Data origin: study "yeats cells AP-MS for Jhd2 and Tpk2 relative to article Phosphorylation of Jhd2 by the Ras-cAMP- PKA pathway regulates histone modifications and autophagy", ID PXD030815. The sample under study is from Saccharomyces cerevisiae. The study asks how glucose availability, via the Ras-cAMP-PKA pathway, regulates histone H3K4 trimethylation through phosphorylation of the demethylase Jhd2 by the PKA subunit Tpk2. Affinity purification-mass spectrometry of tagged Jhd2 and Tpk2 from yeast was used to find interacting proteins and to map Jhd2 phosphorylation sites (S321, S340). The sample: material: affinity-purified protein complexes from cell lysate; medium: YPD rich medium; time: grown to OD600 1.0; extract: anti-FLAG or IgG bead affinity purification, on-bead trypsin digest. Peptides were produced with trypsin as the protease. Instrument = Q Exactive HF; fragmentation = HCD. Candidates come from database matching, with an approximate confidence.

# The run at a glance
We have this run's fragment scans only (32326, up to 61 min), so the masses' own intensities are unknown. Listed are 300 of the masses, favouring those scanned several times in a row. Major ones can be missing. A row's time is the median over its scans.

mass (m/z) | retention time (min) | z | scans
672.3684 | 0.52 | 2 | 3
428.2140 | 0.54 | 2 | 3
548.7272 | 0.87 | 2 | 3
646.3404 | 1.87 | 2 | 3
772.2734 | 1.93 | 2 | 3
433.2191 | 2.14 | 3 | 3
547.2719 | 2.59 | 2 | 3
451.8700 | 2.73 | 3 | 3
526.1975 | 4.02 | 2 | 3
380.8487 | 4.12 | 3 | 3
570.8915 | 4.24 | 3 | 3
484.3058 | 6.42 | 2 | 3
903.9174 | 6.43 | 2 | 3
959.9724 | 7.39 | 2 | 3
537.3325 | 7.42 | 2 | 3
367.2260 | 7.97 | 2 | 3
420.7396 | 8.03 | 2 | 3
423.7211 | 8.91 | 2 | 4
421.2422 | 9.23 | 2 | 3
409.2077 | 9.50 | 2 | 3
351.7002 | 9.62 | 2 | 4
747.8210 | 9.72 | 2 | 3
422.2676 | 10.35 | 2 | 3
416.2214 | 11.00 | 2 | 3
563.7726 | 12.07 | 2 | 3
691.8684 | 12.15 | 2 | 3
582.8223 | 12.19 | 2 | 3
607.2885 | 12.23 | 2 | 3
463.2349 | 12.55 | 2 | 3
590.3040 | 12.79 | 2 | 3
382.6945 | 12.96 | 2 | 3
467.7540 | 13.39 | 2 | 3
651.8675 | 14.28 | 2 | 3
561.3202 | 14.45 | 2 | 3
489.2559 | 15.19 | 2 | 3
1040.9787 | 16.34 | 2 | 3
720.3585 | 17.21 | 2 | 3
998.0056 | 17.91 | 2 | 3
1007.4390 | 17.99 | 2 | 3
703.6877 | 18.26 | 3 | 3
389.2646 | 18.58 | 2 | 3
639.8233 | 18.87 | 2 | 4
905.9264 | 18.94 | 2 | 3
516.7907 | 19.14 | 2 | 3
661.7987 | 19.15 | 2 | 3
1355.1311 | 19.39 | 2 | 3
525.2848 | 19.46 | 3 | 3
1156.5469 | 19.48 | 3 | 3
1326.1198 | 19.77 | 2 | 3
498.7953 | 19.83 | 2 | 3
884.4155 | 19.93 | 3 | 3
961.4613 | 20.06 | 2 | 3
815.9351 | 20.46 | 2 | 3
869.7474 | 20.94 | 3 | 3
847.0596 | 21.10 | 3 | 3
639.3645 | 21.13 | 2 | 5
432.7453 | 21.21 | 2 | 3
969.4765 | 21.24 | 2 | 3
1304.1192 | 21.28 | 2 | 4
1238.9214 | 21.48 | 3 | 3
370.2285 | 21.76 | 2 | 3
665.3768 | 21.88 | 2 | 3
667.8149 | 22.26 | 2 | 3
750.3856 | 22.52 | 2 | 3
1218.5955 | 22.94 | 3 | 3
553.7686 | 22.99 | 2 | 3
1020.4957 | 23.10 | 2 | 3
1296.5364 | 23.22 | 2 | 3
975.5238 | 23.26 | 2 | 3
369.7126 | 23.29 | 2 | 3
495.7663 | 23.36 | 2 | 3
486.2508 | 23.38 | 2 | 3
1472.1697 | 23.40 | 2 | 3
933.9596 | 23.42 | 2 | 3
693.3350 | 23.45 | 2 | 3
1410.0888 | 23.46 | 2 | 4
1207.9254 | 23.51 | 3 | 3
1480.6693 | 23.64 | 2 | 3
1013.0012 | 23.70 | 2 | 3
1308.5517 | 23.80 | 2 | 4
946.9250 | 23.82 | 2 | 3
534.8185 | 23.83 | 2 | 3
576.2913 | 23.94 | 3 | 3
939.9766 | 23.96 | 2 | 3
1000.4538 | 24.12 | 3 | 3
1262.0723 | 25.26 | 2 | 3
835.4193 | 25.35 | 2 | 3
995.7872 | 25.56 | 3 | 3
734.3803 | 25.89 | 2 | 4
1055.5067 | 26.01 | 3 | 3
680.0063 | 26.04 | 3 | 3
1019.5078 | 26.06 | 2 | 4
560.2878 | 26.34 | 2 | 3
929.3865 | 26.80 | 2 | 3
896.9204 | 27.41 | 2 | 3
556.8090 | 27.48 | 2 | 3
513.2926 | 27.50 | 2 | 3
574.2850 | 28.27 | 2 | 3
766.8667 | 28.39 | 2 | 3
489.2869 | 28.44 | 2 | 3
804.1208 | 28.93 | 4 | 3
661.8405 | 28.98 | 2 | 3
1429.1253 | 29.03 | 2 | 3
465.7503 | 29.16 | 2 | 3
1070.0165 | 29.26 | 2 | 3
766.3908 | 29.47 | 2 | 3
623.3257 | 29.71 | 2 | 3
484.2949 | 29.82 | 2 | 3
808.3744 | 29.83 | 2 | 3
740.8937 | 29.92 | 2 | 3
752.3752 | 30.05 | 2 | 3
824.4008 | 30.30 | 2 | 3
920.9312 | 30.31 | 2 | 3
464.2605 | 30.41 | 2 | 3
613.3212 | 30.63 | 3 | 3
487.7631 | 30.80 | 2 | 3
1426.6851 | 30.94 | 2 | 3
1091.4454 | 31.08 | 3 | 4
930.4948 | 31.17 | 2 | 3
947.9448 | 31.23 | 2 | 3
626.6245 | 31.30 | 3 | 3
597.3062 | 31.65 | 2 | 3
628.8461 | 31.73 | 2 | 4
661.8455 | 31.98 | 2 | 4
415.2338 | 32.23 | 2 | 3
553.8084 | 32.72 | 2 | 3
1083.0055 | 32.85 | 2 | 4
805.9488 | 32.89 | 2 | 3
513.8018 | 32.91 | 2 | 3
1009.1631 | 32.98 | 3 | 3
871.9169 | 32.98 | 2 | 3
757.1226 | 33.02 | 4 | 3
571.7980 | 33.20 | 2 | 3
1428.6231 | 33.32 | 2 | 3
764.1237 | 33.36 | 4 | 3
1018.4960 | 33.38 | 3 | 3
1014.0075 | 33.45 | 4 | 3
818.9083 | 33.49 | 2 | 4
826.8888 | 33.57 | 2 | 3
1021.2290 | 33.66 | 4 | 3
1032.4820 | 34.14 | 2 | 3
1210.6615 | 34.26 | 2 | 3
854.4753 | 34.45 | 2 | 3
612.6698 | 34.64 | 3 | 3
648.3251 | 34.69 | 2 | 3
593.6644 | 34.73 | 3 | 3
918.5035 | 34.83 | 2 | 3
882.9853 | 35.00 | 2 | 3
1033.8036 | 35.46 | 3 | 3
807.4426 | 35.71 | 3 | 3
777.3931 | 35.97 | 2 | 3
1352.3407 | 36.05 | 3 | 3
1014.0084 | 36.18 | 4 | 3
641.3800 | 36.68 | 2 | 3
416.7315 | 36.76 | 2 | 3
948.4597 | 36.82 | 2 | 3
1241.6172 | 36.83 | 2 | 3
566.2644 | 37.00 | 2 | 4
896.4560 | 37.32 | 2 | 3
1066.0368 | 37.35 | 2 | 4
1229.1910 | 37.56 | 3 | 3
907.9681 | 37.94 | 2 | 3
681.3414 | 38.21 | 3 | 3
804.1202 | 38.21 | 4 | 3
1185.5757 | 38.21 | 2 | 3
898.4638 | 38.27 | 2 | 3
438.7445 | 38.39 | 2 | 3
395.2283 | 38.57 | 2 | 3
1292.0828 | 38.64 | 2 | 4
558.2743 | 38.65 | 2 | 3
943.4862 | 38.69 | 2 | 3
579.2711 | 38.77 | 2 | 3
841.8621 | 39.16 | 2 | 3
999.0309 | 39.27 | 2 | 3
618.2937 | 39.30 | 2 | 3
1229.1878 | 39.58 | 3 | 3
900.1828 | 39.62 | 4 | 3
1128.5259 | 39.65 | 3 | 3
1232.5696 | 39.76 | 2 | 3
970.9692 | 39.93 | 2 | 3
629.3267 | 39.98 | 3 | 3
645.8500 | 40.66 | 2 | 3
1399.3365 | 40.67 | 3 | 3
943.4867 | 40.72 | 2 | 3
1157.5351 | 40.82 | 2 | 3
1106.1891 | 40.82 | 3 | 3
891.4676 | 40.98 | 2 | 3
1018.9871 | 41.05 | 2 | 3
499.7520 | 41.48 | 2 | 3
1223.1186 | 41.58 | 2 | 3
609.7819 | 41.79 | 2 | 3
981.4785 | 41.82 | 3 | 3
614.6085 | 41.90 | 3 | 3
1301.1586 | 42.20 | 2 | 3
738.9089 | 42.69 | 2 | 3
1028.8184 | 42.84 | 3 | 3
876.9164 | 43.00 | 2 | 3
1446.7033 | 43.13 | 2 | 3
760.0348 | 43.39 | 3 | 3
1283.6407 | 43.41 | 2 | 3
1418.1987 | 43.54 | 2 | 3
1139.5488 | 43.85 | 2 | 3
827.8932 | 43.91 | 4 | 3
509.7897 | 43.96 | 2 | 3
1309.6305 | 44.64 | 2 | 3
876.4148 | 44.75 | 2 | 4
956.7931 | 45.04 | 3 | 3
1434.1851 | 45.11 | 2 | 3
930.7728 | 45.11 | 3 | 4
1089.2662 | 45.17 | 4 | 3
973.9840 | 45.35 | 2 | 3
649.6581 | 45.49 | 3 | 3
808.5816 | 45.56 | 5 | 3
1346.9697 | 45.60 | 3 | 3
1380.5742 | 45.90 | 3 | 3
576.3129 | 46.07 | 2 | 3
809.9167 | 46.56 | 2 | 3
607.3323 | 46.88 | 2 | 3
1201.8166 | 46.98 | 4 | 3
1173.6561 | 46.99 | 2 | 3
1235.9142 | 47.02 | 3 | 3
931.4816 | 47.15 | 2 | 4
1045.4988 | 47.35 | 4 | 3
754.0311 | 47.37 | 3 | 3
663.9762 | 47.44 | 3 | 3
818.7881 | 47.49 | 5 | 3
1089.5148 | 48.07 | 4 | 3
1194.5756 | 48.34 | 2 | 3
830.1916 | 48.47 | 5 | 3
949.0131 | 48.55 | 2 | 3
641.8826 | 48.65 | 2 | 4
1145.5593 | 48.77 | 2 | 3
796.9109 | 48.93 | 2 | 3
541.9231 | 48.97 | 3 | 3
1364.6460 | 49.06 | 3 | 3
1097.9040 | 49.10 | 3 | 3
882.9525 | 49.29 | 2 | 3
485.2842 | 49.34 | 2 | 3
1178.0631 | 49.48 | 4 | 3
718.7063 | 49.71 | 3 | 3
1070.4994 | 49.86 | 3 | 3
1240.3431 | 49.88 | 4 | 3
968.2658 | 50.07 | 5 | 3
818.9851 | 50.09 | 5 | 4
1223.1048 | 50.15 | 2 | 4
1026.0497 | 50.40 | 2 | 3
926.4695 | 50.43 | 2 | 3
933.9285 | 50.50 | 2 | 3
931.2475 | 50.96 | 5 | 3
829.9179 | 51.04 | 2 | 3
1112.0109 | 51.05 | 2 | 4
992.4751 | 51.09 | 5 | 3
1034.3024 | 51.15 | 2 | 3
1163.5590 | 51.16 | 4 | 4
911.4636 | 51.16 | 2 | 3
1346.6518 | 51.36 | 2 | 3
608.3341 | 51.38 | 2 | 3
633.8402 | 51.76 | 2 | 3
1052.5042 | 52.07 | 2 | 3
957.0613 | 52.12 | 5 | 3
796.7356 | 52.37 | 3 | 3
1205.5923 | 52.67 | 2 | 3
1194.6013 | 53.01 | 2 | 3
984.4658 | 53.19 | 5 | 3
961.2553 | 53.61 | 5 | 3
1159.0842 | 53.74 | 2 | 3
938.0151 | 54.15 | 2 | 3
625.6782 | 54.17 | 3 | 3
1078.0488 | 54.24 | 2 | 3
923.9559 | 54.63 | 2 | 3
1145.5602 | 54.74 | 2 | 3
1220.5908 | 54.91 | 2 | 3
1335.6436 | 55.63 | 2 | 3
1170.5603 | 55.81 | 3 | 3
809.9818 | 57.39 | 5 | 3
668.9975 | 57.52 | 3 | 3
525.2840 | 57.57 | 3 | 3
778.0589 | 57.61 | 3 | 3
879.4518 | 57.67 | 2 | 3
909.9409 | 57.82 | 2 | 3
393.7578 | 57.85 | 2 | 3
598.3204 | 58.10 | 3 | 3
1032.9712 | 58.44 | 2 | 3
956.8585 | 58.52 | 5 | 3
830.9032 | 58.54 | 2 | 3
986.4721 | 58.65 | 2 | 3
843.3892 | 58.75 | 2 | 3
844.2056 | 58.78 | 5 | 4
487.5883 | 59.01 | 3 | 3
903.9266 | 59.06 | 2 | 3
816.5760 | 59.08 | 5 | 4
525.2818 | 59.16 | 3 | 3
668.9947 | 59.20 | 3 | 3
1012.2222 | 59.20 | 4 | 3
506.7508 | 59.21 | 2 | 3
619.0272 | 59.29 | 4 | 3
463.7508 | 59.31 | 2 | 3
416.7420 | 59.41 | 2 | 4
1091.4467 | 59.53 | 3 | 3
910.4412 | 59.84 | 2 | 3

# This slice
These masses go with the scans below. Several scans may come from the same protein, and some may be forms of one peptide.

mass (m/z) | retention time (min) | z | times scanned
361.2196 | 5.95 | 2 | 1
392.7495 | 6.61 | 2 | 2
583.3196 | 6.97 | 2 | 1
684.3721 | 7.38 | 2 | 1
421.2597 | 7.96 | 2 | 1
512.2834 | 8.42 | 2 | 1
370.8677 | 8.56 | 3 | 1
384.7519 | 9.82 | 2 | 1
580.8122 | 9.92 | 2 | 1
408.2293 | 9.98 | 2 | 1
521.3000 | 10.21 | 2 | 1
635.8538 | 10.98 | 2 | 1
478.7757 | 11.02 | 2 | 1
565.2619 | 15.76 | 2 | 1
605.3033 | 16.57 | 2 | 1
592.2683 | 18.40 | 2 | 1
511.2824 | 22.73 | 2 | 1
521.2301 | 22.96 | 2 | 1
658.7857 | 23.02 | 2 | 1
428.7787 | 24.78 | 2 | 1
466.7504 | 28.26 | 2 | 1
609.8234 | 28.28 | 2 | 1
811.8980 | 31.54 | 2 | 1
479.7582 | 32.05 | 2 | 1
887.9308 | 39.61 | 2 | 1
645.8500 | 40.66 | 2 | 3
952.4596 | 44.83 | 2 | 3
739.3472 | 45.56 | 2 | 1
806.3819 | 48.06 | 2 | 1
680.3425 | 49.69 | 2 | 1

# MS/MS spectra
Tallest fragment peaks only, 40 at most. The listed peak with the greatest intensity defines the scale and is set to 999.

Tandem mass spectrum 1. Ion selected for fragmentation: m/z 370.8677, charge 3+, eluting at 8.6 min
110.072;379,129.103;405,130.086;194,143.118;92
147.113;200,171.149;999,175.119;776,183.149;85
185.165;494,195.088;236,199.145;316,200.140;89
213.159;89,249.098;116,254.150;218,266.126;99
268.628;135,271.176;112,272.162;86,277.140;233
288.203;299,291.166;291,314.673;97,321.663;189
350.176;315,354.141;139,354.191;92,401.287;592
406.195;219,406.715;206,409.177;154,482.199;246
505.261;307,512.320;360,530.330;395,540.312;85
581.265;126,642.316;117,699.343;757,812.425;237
Suggested sequence: SEHQVELIR
Estimated confidence: confident
From: Protein BMH2 (BMH2, P34730)
Assigned peaks: y1 (175.12) | y2 (288.20) | y3 (401.29) | y4 (530.33) | b3 (354.14) | b4 (482.20) | b5 (581.27) | y2-NH3 (271.18) | y4-H2O (512.32) | imm H (110.07)

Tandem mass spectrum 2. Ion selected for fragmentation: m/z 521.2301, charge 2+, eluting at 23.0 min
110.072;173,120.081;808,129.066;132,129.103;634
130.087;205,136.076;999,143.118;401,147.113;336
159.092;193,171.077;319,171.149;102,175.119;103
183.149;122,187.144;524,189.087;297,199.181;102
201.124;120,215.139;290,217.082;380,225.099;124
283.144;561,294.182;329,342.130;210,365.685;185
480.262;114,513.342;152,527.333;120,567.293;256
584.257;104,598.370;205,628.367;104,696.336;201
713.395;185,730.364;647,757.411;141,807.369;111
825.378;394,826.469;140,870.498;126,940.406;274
Suggested sequence: TDEESWFK
Estimated confidence: confident
From: Fatty acid synthase subunit beta (FAS1, P07149)
Assigned peaks: y1 (147.11) | y2 (294.18) | y3 (480.26) | y4 (567.29) | y5 (696.34) | y6 (825.38) | y7 (940.41) | b2 (217.08) | y1-H2O (129.10) | y1-NH3 (130.09) | y6-H2O (807.37) | a2 (189.09) | imm F (120.08) | imm W (159.09)

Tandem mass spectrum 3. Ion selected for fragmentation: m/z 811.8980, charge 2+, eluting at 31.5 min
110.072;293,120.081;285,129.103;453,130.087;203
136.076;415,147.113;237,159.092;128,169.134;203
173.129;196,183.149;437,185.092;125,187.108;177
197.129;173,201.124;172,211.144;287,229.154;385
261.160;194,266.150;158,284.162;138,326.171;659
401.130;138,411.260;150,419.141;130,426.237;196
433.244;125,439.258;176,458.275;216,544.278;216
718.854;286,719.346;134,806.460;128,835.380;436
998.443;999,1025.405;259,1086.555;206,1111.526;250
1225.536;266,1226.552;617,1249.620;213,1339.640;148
Suggested sequence: VSPLDIYSDEASAQK
Estimated confidence: confident
From: Small ribosomal subunit protein uS5 (RPS2, P25443)
Assigned peaks: y1 (147.11) | y4 (433.24) | y8 (835.38) | y9 (998.44) | y10 (1111.53) | y11 (1226.55) | y12 (1339.64) | y13++ (718.85) | b2 (187.11) | b3 (284.16) | y1-H2O (129.10) | y1-NH3 (130.09) | b3-H2O (266.15) | int. PLD (326.17) | int. PLDI (439.26) | imm Y (136.08)

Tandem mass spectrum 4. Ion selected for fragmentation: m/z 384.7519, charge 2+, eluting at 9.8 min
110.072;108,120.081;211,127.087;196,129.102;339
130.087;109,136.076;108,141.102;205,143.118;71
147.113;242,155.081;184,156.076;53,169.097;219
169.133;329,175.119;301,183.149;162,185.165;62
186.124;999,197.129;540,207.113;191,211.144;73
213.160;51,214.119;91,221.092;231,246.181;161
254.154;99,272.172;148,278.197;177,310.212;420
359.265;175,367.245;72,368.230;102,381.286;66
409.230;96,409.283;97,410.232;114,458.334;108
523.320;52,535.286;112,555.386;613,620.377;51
Suggested sequence: NVPVIVK
Estimated confidence: confident
From: Large ribosomal subunit protein uL15 (RPL28, P02406)
Assigned peaks: y1 (147.11) | y2 (246.18) | y3 (359.27) | y4 (458.33) | y5 (555.39) | y5++ (278.20) | b2 (214.12) | b5 (523.32) | y1-H2O (129.10) | y1-NH3 (130.09) | a2 (186.12) | int. PVI (310.21) | int. VPVI (409.28)

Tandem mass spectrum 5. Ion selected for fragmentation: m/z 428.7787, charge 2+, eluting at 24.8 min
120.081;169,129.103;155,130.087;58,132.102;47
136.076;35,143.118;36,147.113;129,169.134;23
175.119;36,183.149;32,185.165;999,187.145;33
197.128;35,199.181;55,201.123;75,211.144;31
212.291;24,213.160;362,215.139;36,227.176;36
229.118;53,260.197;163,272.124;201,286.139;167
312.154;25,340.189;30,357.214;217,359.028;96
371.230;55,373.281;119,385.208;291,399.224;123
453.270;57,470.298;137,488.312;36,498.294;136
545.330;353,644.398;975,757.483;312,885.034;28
Suggested sequence: VLVGDLIK
Estimated confidence: confident
From: Fatty acid synthase subunit beta (FAS1, P07149)
Assigned peaks: y1 (147.11) | y2 (260.20) | y3 (373.28) | y4 (488.31) | y5 (545.33) | y6 (644.40) | y7 (757.48) | b2 (213.16) | y1-H2O (129.10) | y1-NH3 (130.09) | y4-H2O (470.30) | a2 (185.17) | int. LI-CO (199.18) | int. DL-CO (201.12) | int. LI (227.18) | int. DL (229.12) | int. VGD (272.12) | int. GDL (286.14) | int. LVGD (385.21) | int. GDLI (399.22)

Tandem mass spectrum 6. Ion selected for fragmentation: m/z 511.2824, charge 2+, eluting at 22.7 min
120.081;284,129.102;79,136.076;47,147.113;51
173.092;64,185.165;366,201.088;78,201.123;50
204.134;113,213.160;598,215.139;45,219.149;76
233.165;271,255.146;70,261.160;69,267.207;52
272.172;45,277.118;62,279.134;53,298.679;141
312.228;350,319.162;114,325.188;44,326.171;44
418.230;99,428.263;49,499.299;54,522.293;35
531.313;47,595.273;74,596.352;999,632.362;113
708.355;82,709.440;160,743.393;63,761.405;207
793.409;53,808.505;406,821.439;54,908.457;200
Suggested sequence: IFETIVDGK
Estimated confidence: confident
From: Fatty acid synthase subunit beta (FAS1, P07149)
Assigned peaks: y1 (147.11) | y2 (204.13) | y3 (319.16) | y4 (418.23) | y5 (531.31) | y6 (632.36) | y7 (761.41) | b2 (261.16) | y1-H2O (129.10) | y7-H2O (743.39) | a2 (233.17) | imm F (120.08)

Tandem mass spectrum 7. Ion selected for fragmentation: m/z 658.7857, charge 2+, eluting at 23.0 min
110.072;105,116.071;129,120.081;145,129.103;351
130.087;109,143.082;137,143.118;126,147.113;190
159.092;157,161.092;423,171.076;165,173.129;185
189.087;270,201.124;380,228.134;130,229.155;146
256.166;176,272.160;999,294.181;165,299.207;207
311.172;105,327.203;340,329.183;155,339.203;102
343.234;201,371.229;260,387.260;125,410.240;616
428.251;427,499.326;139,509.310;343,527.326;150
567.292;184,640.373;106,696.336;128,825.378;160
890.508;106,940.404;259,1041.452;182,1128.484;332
Compared with scan 2, this peptide measures about 275.11 Da heavier. Shared peaks include that scan's y1, y2, y4, y5, y6 and y7.
Suggested sequence: TSSTDEESWFK
Estimated confidence: confident
From: Fatty acid synthase subunit beta (FAS1, P07149)
Assigned peaks: y1 (147.11) | y2 (294.18) | y4 (567.29) | y5 (696.34) | y6 (825.38) | y7 (940.40) | y8 (1041.45) | y9 (1128.48) | b2 (189.09) | y1-H2O (129.10) | y1-NH3 (130.09) | b2-H2O (171.08) | a2 (161.09) | imm F (120.08) | imm W (159.09)

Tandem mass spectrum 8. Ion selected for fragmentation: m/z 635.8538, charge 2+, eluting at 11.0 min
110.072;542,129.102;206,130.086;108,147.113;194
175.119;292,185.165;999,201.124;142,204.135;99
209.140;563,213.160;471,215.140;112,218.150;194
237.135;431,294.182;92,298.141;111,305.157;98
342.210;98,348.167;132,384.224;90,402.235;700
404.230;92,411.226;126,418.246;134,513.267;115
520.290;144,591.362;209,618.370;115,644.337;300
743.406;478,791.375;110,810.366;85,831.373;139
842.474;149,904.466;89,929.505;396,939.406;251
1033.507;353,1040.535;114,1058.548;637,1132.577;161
Suggested sequence: VIESVVNQPTGK
Estimated confidence: confident
From: Fatty acid synthase subunit beta (FAS1, P07149)
Assigned peaks: y1 (147.11) | y2 (204.14) | y4 (402.24) | y6 (644.34) | y7 (743.41) | y8 (842.47) | y9 (929.51) | y10 (1058.55) | b2 (213.16) | y1-H2O (129.10) | y1-NH3 (130.09) | y4-H2O (384.22) | y5-NH3 (513.27) | y10-H2O (1040.54) | b4-H2O (411.23) | a2 (185.17)

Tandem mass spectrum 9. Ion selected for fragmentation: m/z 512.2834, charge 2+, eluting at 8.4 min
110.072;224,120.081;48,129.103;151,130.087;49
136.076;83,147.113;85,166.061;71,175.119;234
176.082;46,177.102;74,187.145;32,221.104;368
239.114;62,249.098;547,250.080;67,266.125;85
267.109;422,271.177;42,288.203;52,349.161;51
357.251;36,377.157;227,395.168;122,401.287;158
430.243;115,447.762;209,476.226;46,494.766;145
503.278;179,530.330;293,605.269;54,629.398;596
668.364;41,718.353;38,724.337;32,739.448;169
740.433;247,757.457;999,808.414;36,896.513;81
Against scan 1, this peptide measures about 87.03 Da lighter. Recurring here: that scan's y1, y2, y3 and y4. Shifted by that mass: that scan's b3 to 267.11 (b2 here), b4 to 395.17 (b3 here).
Suggested sequence: EHQVELIR
Estimated confidence: confident
From: Protein BMH2 (BMH2, P34730)
Assigned peaks: y1 (175.12) | y2 (288.20) | y3 (401.29) | y4 (530.33) | y5 (629.40) | y6 (757.46) | y7++ (447.76) | b2 (267.11) | b3 (395.17) | y2-NH3 (271.18) | y6-H2O (739.45) | y6-NH3 (740.43) | b2-H2O (249.10) | b3-H2O (377.16) | b4-H2O (476.23) | b5-H2O (605.27) | b6-H2O (718.35) | a2 (239.11) | precursor-H2O++ (503.28) | int. HQ (266.13) | imm H (110.07)

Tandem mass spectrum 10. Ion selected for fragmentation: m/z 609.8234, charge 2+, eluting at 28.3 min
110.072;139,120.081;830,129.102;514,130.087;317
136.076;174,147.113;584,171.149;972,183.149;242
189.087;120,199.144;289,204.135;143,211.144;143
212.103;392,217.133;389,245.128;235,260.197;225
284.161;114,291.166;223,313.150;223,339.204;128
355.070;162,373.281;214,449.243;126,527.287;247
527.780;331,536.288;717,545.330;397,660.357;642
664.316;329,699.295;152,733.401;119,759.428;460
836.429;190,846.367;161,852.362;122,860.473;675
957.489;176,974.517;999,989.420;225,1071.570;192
Suggested sequence: FPNTVDGDLLK
Estimated confidence: confident
From: Fatty acid synthase subunit beta (FAS1, P07149)
Assigned peaks: y1 (147.11) | y2 (260.20) | y3 (373.28) | y5 (545.33) | y6 (660.36) | y7 (759.43) | y8 (860.47) | y9 (974.52) | y10 (1071.57) | y10++ (536.29) | b2 (245.13) | b8 (846.37) | y1-H2O (129.10) | y1-NH3 (130.09) | y9-NH3 (957.49) | y10-H2O++ (527.29) | y10-NH3++ (527.78) | a2 (217.13) | int. PN (212.10) | int. PNT (313.15) | imm F (120.08)

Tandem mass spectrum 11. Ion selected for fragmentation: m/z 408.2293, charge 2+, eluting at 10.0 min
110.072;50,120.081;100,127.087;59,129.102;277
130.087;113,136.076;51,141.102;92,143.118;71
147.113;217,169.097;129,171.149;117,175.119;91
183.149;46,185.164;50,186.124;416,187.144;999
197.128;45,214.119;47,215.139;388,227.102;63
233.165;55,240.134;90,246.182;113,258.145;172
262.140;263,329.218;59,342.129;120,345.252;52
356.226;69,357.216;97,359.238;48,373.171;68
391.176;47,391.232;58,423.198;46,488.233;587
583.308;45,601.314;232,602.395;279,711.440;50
Suggested sequence: TLIPEDK
Estimated confidence: confident
From: Large ribosomal subunit protein uL15 (RPL28, P02406) (or a close relative)
Assigned peaks: y1 (147.11) | y2 (262.14) | y3 (391.18) | y4 (488.23) | y5 (601.31) | b2 (215.14) | y1-H2O (129.10) | y1-NH3 (130.09) | y3-H2O (373.17) | y5-H2O (583.31) | b2-H2O (197.13) | a2 (187.14) | int. PE (227.10) | int. PED (342.13)

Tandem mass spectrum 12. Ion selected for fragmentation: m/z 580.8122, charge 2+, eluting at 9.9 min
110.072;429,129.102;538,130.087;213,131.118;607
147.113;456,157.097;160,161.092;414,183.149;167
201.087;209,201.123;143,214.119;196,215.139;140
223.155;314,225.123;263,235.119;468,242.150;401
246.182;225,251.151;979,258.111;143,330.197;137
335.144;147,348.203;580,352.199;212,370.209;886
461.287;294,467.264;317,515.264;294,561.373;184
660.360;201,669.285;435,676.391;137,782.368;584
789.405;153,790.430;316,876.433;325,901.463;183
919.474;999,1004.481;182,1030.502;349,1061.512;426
Suggested sequence: LQENDTTLVK
Estimated confidence: confident
From: Fatty acid synthase subunit beta (FAS1, P07149)
Assigned peaks: y1 (147.11) | y2 (246.18) | y6 (676.39) | y7 (790.43) | y8 (919.47) | b2 (242.15) | y1-H2O (129.10) | y1-NH3 (130.09) | y8-H2O (901.46) | y9-NH3 (1030.50) | y9-H2O++ (515.26) | b2-NH3 (225.12)

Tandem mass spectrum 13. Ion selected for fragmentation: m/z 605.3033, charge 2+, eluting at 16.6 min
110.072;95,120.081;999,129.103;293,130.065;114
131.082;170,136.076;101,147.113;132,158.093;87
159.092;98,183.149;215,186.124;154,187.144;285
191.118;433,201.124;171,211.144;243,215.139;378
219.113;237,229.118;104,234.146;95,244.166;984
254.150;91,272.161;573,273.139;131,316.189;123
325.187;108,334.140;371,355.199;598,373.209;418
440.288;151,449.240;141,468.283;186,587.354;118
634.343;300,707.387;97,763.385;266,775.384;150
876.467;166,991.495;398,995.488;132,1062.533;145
Suggested sequence: FADLEGTTVEK
Estimated confidence: confident
From: ATP phosphoribosyltransferase (HIS1, P00498)
Assigned peaks: y1 (147.11) | y6 (634.34) | y7 (763.39) | y8 (876.47) | y9 (991.50) | y10 (1062.53) | b2 (219.11) | b3 (334.14) | y1-H2O (129.10) | a2 (191.12) | imm F (120.08)

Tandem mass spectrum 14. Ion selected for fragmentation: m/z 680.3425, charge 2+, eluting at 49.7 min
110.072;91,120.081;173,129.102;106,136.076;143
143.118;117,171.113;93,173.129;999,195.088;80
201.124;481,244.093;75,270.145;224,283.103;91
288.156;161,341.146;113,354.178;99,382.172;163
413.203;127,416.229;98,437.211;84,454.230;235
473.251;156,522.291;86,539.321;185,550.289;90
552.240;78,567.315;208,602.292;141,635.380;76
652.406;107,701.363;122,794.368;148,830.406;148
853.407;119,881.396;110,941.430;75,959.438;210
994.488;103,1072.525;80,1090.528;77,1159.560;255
Suggested sequence: SLSLEEVEGHLF
Estimated confidence: confident
From: Fatty acid synthase subunit beta (FAS1, P07149)
Assigned peaks: y3 (416.23) | y4 (473.25) | y5 (602.29) | y6 (701.36) | y7 (830.41) | y8 (959.44) | y9 (1072.53) | y10 (1159.56) | b2 (201.12) | b3 (288.16) | y8-H2O (941.43) | b3-H2O (270.15) | a2 (173.13) | int. GH (195.09) | int. EGHL (437.21) | imm H (110.07) | imm F (120.08)

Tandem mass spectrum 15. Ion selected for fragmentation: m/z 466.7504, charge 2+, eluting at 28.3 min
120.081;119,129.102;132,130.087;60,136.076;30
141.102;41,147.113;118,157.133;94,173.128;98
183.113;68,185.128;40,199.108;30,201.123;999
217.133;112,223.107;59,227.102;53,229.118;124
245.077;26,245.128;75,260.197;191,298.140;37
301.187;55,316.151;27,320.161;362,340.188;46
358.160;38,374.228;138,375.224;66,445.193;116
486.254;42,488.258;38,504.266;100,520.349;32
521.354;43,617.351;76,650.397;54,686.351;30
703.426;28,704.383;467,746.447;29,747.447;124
Suggested sequence: DLSIEDLK
Estimated confidence: confident
From: Transketolase 1 (TKL1, P23254)
Assigned peaks: y1 (147.11) | y2 (260.20) | y3 (375.22) | y4 (504.27) | y5 (617.35) | y6 (704.38) | b2 (229.12) | b3 (316.15) | y1-H2O (129.10) | y1-NH3 (130.09) | y4-H2O (486.25) | b3-H2O (298.14) | a2 (201.12) | int. ED (245.08) | int. IED (358.16) | int. SIED (445.19)

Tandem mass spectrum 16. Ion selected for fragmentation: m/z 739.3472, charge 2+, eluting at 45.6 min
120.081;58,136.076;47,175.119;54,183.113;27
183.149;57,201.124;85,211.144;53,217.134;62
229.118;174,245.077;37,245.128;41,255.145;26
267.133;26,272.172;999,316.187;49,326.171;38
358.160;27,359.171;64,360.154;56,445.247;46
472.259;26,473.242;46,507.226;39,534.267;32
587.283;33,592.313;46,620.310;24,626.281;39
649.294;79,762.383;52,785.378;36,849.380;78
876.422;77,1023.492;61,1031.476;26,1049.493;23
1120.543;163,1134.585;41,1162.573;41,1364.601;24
Suggested sequence: IDEPFNLDFDPR
Estimated confidence: probable
From: Fatty acid synthase subunit beta (FAS1, P07149)
Assigned peaks: y1 (175.12) | y2 (272.17) | y4 (534.27) | y5 (649.29) | y6 (762.38) | y7 (876.42) | y8 (1023.49) | y9 (1120.54) | y11 (1364.60) | b2 (229.12) | b3 (358.16) | y2-NH3 (255.15) | a2 (201.12) | int. PF-CO (217.13) | int. DE (245.08) | int. PF (245.13) | int. PFN (359.17) | int. FDP (360.15) | int. PFNL (472.26) | int. PFNLD (587.28) | imm F (120.08)

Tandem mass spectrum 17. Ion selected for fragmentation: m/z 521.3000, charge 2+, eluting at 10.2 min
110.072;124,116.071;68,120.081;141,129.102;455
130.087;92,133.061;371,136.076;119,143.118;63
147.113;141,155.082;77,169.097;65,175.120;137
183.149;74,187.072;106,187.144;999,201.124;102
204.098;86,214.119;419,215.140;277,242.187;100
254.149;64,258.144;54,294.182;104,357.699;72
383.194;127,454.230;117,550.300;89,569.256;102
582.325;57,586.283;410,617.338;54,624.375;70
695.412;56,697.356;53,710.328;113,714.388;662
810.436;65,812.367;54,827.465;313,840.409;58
Suggested sequence: TILKPGVEAN
Estimated confidence: confident
From: Transketolase 1 (TKL1, P23254)
Assigned peaks: y1 (133.06) | y2 (204.10) | y6 (586.28) | y8 (827.47) | b2 (215.14) | y2-NH3 (187.07) | y6-NH3 (569.26) | y7-NH3 (697.36) | y8-NH3 (810.44) | a2 (187.14) | int. PG (155.08) | int. LK (242.19) | int. PGV (254.15) | int. PGVE (383.19) | int. PGVEA (454.23)

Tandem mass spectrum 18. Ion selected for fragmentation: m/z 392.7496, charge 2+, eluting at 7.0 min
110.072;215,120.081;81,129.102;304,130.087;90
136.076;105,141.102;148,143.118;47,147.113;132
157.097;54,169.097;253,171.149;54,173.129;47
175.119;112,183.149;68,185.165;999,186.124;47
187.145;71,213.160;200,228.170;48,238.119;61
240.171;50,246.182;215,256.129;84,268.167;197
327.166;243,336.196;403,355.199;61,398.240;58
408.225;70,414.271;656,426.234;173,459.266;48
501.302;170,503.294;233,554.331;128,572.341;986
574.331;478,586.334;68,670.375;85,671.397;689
Suggested sequence: IVASPAVK
Estimated confidence: confident
From: Small ribosomal subunit protein uS5 (RPS2, P25443)
Assigned peaks: y1 (147.11) | y2 (246.18) | y4 (414.27) | y5 (501.30) | y6 (572.34) | b2 (213.16) | y1-H2O (129.10) | y1-NH3 (130.09) | y2-H2O (228.17) | y6-H2O (554.33) | a2 (185.17) | int. PA-CO (141.10) | int. PA (169.10) | int. ASP-H2O (238.12) | int. ASP (256.13) | int. PAV (268.17) | int. ASPA (327.17) | int. VASP (355.20)

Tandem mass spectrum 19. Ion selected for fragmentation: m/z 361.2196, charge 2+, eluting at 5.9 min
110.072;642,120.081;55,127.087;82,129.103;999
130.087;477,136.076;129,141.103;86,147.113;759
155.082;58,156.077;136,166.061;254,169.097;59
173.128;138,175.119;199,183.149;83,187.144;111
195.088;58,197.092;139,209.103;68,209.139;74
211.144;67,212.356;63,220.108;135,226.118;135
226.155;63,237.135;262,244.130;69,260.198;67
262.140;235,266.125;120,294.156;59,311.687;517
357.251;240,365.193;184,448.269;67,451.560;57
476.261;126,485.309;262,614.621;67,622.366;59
Suggested sequence: VHGAPLK
Estimated confidence: confident
From: Transketolase 1 (TKL1, P23254)
Assigned peaks: y1 (147.11) | y2 (260.20) | y3 (357.25) | y5 (485.31) | y6 (622.37) | y6++ (311.69) | b2 (237.14) | b3 (294.16) | b4 (365.19) | y1-H2O (129.10) | y1-NH3 (130.09) | a2 (209.14) | int. AP-CO (141.10) | int. AP (169.10) | int. PL-CO (183.15) | int. HG (195.09) | int. PL (211.14) | int. GAP (226.12) | int. HGA (266.13) | imm H (110.07)

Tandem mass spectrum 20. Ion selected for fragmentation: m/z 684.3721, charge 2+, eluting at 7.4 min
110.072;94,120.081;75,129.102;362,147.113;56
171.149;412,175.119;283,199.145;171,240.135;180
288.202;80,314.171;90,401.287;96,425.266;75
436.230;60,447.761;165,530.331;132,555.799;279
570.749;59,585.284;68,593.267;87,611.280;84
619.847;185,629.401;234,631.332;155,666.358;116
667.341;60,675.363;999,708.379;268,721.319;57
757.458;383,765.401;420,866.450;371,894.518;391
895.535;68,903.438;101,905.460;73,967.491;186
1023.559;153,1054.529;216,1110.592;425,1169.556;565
Relative to scan 1, the neutral mass is about 257.15 Da heavier. Recurring here: scan 1's y1, y2, y3 and y4. Moved by the same mass: scan 1's b3 to 611.28 (b5 here).
Suggested sequence: EKSEHQVELIR
Estimated confidence: probable
From: Protein BMH2 (BMH2, P34730)
Assigned peaks: y1 (175.12) | y2 (288.20) | y3 (401.29) | y4 (530.33) | y5 (629.40) | y6 (757.46) | y7 (894.52) | y7++ (447.76) | y8 (1023.56) | y9 (1110.59) | y9++ (555.80) | y10++ (619.85) | b5 (611.28) | b2-H2O (240.14) | b5-H2O (593.27) | precursor-H2O++ (675.36) | imm H (110.07)

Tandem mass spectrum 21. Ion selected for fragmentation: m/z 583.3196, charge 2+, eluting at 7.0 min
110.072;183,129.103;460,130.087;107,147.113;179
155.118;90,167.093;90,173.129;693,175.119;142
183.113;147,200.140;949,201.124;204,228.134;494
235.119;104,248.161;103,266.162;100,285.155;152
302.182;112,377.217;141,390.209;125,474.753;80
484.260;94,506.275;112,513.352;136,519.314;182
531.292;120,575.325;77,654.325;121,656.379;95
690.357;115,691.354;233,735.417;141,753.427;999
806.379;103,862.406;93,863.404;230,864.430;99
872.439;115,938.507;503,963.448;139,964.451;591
Suggested sequence: NLGQPHSLATK
Estimated confidence: confident
From: Small ribosomal subunit protein uS5 (RPS2, P25443)
Assigned peaks: y1 (147.11) | y2 (248.16) | y5 (519.31) | y6 (656.38) | y7 (753.43) | y7++ (377.22) | y9 (938.51) | b2 (228.13) | b3 (285.16) | y1-H2O (129.10) | y1-NH3 (130.09) | y7-H2O (735.42) | a2 (200.14) | int. SL-CO (173.13) | int. SL-H2O (183.11) | int. SL (201.12) | int. PH (235.12) | int. PHSLA (506.28) | imm H (110.07)

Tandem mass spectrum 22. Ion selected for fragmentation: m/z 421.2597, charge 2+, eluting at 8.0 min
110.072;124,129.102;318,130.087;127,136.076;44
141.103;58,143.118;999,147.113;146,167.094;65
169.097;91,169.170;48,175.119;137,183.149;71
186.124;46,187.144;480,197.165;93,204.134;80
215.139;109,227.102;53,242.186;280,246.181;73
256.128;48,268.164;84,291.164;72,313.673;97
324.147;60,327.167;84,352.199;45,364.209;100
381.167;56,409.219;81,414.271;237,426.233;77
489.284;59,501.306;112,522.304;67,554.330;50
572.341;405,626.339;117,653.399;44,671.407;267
Compared with scan 18, this peptide measures about 57.02 Da heavier. Recurring here: scan 18's y1, y2, y4, y5 and y6.
Suggested sequence: GIVASPAVK
Estimated confidence: confident
From: Small ribosomal subunit protein uS5 (RPS2, P25443)
Assigned peaks: y1 (147.11) | y2 (246.18) | y4 (414.27) | y5 (501.31) | y6 (572.34) | y7 (671.41) | y1-H2O (129.10) | y1-NH3 (130.09) | y6-H2O (554.33) | y7-H2O (653.40) | a2 (143.12) | a3 (242.19) | int. PA-CO (141.10) | int. PA (169.10) | int. ASP (256.13) | int. PAV (268.16) | int. ASPA (327.17)

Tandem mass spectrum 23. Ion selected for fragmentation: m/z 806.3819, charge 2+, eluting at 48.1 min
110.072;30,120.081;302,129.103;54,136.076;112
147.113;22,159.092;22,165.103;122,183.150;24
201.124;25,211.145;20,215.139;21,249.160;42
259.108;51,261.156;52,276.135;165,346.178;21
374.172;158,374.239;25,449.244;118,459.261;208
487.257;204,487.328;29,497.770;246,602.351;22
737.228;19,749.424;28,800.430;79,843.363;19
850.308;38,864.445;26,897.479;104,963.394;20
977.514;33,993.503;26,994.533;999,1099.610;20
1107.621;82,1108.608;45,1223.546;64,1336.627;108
Suggested sequence: FQLDDEDFDLLNK
Estimated confidence: confident
From: Fatty acid synthase subunit beta (FAS1, P07149)
Assigned peaks: y1 (147.11) | y2 (261.16) | y3 (374.24) | y4 (487.33) | y5 (602.35) | y6 (749.42) | y7 (864.45) | y10 (1223.55) | y11 (1336.63) | b2 (276.14) | y1-H2O (129.10) | b2-NH3 (259.11) | imm F (120.08)

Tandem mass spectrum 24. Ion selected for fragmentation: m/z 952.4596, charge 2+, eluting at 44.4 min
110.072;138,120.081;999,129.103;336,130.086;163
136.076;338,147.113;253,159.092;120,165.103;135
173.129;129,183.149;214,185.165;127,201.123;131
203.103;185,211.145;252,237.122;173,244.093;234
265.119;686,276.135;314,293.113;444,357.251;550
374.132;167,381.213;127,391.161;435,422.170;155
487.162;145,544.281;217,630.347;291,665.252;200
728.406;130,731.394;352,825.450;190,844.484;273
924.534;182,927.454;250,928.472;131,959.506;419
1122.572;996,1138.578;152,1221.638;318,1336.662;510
Suggested sequence: EYFQDVYDLTGSEPIK
Estimated confidence: probable
From: Fatty acid synthase subunit beta (FAS1, P07149)
Assigned peaks: y1 (147.11) | y3 (357.25) | y6 (630.35) | y7 (731.39) | y8 (844.48) | y9 (959.51) | y10 (1122.57) | y11 (1221.64) | y12 (1336.66) | b2 (293.11) | y1-H2O (129.10) | y1-NH3 (130.09) | b3-H2O (422.17) | b5-H2O (665.25) | a2 (265.12) | int. PI-CO (183.15) | int. PI (211.15) | int. QD (244.09) | int. FQ (276.14) | int. FQD (391.16) | imm F (120.08) | imm Y (136.08)

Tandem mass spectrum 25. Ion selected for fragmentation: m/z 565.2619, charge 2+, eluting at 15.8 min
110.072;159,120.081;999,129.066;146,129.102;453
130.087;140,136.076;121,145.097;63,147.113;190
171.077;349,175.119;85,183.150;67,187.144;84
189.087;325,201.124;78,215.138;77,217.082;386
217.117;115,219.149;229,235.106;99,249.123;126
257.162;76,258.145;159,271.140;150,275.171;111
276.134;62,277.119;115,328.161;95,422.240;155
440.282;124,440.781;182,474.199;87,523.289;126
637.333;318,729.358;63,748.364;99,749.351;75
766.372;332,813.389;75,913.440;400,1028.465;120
Suggested sequence: TDFENTFQK
Estimated confidence: confident
From: Fatty acid synthase subunit beta (FAS1, P07149)
Assigned peaks: y1 (147.11) | y2 (275.17) | y3 (422.24) | y4 (523.29) | y5 (637.33) | y6 (766.37) | y7 (913.44) | y8 (1028.47) | b2 (217.08) | y1-H2O (129.10) | y1-NH3 (130.09) | y2-H2O (257.16) | y2-NH3 (258.15) | y6-H2O (748.36) | y6-NH3 (749.35) | a2 (189.09) | int. TF (249.12) | int. FQ (276.13) | int. FE (277.12) | imm F (120.08)

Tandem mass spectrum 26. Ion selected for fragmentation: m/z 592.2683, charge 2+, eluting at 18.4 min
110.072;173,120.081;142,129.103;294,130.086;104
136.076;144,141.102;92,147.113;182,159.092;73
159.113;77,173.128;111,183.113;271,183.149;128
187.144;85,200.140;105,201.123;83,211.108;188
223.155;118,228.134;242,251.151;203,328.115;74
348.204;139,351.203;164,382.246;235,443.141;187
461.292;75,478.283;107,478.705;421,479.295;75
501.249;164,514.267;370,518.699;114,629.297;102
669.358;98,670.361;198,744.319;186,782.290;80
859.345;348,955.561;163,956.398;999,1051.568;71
Suggested sequence: INPDDDYGFK
Estimated confidence: confident
From: Fatty acid synthase subunit beta (FAS1, P07149)
Assigned peaks: y1 (147.11) | y3 (351.20) | y4 (514.27) | y5 (629.30) | y6 (744.32) | y7 (859.35) | y8 (956.40) | y8++ (478.71) | b2 (228.13) | y1-H2O (129.10) | y1-NH3 (130.09) | b2-NH3 (211.11) | a2 (200.14) | int. PDD (328.12) | int. PDDD (443.14) | imm F (120.08) | imm Y (136.08)

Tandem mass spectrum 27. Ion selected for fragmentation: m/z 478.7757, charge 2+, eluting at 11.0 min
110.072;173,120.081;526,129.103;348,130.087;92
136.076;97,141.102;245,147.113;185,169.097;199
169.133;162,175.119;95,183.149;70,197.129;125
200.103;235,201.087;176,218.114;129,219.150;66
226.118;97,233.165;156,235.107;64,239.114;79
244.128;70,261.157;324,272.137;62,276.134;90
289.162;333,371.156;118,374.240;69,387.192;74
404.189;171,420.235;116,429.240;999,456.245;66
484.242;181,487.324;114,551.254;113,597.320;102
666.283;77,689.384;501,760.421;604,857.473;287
Suggested sequence: VPASDLINK
Estimated confidence: confident
From: Fatty acid synthase subunit beta (FAS1, P07149)
Assigned peaks: y1 (147.11) | y2 (261.16) | y3 (374.24) | y4 (487.32) | y6 (689.38) | y7 (760.42) | y8 (857.47) | y8++ (429.24) | b2 (197.13) | y1-H2O (129.10) | y1-NH3 (130.09) | y2-NH3 (244.13) | y8-H2O++ (420.24) | a2 (169.13) | int. PA-CO (141.10) | int. PA (169.10) | int. PASD (371.16) | int. DLIN (456.25) | int. PASDL (484.24)

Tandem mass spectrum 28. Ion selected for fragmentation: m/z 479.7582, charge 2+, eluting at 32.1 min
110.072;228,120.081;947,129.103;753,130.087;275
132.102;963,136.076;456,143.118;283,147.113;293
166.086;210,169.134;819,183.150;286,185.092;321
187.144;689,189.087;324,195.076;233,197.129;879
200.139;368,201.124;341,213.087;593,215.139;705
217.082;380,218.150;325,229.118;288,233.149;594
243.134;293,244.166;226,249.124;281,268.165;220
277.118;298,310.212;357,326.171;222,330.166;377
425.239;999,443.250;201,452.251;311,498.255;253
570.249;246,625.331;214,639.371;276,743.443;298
Suggested sequence: ETAPVIDTL
Estimated confidence: likely
From: Large ribosomal subunit protein uL15 (RPL28, P02406), if the peptide is right
Assigned peaks: y1 (132.10) | y2 (233.15) | b5 (498.26) | y2-H2O (215.14) | y3-H2O (330.17) | y4-H2O (443.25) | y6-H2O (639.37) | b2-H2O (213.09) | int. APV (268.17) | int. PVI (310.21) | int. PVID (425.24)

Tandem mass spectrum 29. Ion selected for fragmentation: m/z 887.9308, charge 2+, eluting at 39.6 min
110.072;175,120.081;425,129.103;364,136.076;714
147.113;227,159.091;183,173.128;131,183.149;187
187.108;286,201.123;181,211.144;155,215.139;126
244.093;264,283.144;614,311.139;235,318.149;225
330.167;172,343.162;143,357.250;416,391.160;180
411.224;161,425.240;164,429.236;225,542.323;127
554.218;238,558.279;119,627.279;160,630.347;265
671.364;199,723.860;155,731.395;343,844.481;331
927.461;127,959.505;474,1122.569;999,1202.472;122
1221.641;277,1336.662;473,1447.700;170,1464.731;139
Compared with scan 24, this peptide measures about 129.06 Da lighter. Recurring here: scan 24's y3, y6, y7, y8, y9, y10, y11 and y12.
Suggested sequence: YFQDVYDLTGSEPIK
Estimated confidence: confident
From: Fatty acid synthase subunit beta (FAS1, P07149)
Assigned peaks: y1 (147.11) | y3 (357.25) | y6 (630.35) | y7 (731.40) | y8 (844.48) | y9 (959.51) | y10 (1122.57) | y11 (1221.64) | y12 (1336.66) | y13 (1464.73) | b2 (311.14) | y1-H2O (129.10) | y13-NH3 (1447.70) | y13-H2O++ (723.86) | a2 (283.14) | int. PI-CO (183.15) | int. PI (211.14) | int. LT (215.14) | int. QD (244.09) | int. DLT (330.17) | int. QDV (343.16) | int. FQD (391.16) | imm F (120.08) | imm Y (136.08)

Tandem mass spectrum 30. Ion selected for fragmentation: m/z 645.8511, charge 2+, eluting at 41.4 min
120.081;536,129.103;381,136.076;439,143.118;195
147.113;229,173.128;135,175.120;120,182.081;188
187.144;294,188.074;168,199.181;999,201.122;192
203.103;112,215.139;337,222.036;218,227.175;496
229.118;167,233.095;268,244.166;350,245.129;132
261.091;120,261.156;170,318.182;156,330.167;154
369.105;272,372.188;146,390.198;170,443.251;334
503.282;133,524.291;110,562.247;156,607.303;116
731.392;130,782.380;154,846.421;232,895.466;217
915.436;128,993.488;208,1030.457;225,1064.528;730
Suggested sequence: IIAFDDLIENK
Estimated confidence: confident
From: 26S proteasome regulatory subunit RPN8 (RPN8, Q08723)
Assigned peaks: y1 (147.11) | y2 (261.16) | y3 (390.20) | y4 (503.28) | y6 (731.39) | y7 (846.42) | y8 (993.49) | y9 (1064.53) | b2 (227.18) | y1-H2O (129.10) | y3-H2O (372.19) | a2 (199.18) | int. DL-CO (201.12) | int. DL (229.12) | imm F (120.08)

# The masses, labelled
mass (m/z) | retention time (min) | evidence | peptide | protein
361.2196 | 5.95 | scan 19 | VHGAPLK | TKL1
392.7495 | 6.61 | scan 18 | IVASPAVK | RPS2
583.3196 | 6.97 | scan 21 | NLGQPHSLATK | RPS2
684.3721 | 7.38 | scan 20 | EKSEHQVELIR | BMH2
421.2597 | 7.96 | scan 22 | GIVASPAVK | RPS2
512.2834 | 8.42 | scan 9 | EHQVELIR | BMH2
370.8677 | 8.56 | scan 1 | SEHQVELIR | BMH2
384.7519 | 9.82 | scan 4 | NVPVIVK | RPL28
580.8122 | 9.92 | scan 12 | LQENDTTLVK | FAS1
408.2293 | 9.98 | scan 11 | TLIPEDK | RPL28 (or a close relative)
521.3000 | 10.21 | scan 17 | TILKPGVEAN | TKL1
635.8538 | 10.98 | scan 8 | VIESVVNQPTGK | FAS1
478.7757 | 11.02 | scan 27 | VPASDLINK | FAS1
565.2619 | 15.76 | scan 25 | TDFENTFQK | FAS1
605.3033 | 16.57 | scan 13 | FADLEGTTVEK | HIS1
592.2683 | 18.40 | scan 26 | INPDDDYGFK | FAS1
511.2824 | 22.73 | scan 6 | IFETIVDGK | FAS1
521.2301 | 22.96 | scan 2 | TDEESWFK | FAS1
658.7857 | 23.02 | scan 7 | TSSTDEESWFK | FAS1
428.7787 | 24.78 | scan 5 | VLVGDLIK | FAS1
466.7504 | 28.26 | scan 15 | DLSIEDLK | TKL1
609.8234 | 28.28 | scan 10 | FPNTVDGDLLK | FAS1
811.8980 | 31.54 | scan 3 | VSPLDIYSDEASAQK | RPS2
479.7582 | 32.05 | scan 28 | ETAPVIDTL (uncertain) | RPL28, if the peptide is right
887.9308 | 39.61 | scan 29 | YFQDVYDLTGSEPIK | FAS1
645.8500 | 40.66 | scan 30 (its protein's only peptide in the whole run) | IIAFDDLIENK | RPN8 (rests on one peptide)
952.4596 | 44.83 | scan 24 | EYFQDVYDLTGSEPIK | FAS1
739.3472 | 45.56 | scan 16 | IDEPFNLDFDPR | FAS1
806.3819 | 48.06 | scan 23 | FQLDDEDFDLLNK | FAS1
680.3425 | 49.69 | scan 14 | SLSLEEVEGHLF | FAS1

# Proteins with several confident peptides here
- Scans 1, 9 and 20: 3 peptides of Protein BMH2 (BMH2, P34730). These scans cover residues 75-85 of its 273 residues.
- Scans 2, 5, 6, 7, 8, 10, 12, 14, 16, 23, 24, 25, 26, 27 and 29: 15 peptides of Fatty acid synthase subunit beta (FAS1, P07149). These scans cover residues 109-118, 182-189, 433-441, 535-544, 1130-1140, 1271-1282, 1339-1349, 1377-1388, 1417-1425, 1450-1462, 1737-1745, 1930-1941 and 2024-2039 of its 2051 residues.
- Scans 3, 18, 21 and 22: 4 peptides of Small ribosomal subunit protein uS5 (RPS2, P25443). These scans cover residues 147-157, 177-185 and 237-251 of its 254 residues.
- Scans 4 and 11: 2 peptides of Large ribosomal subunit protein uL15 (RPL28, P02406). These scans cover residues 80-86 and 120-126 of its 149 residues. 1 of the peptides could also come from a close relative. Scan 28 may belong here too.
- Scans 15, 17 and 19: 3 peptides of Transketolase 1 (TKL1, P23254). These scans cover residues 84-91, 262-268 and 300-309 of its 680 residues.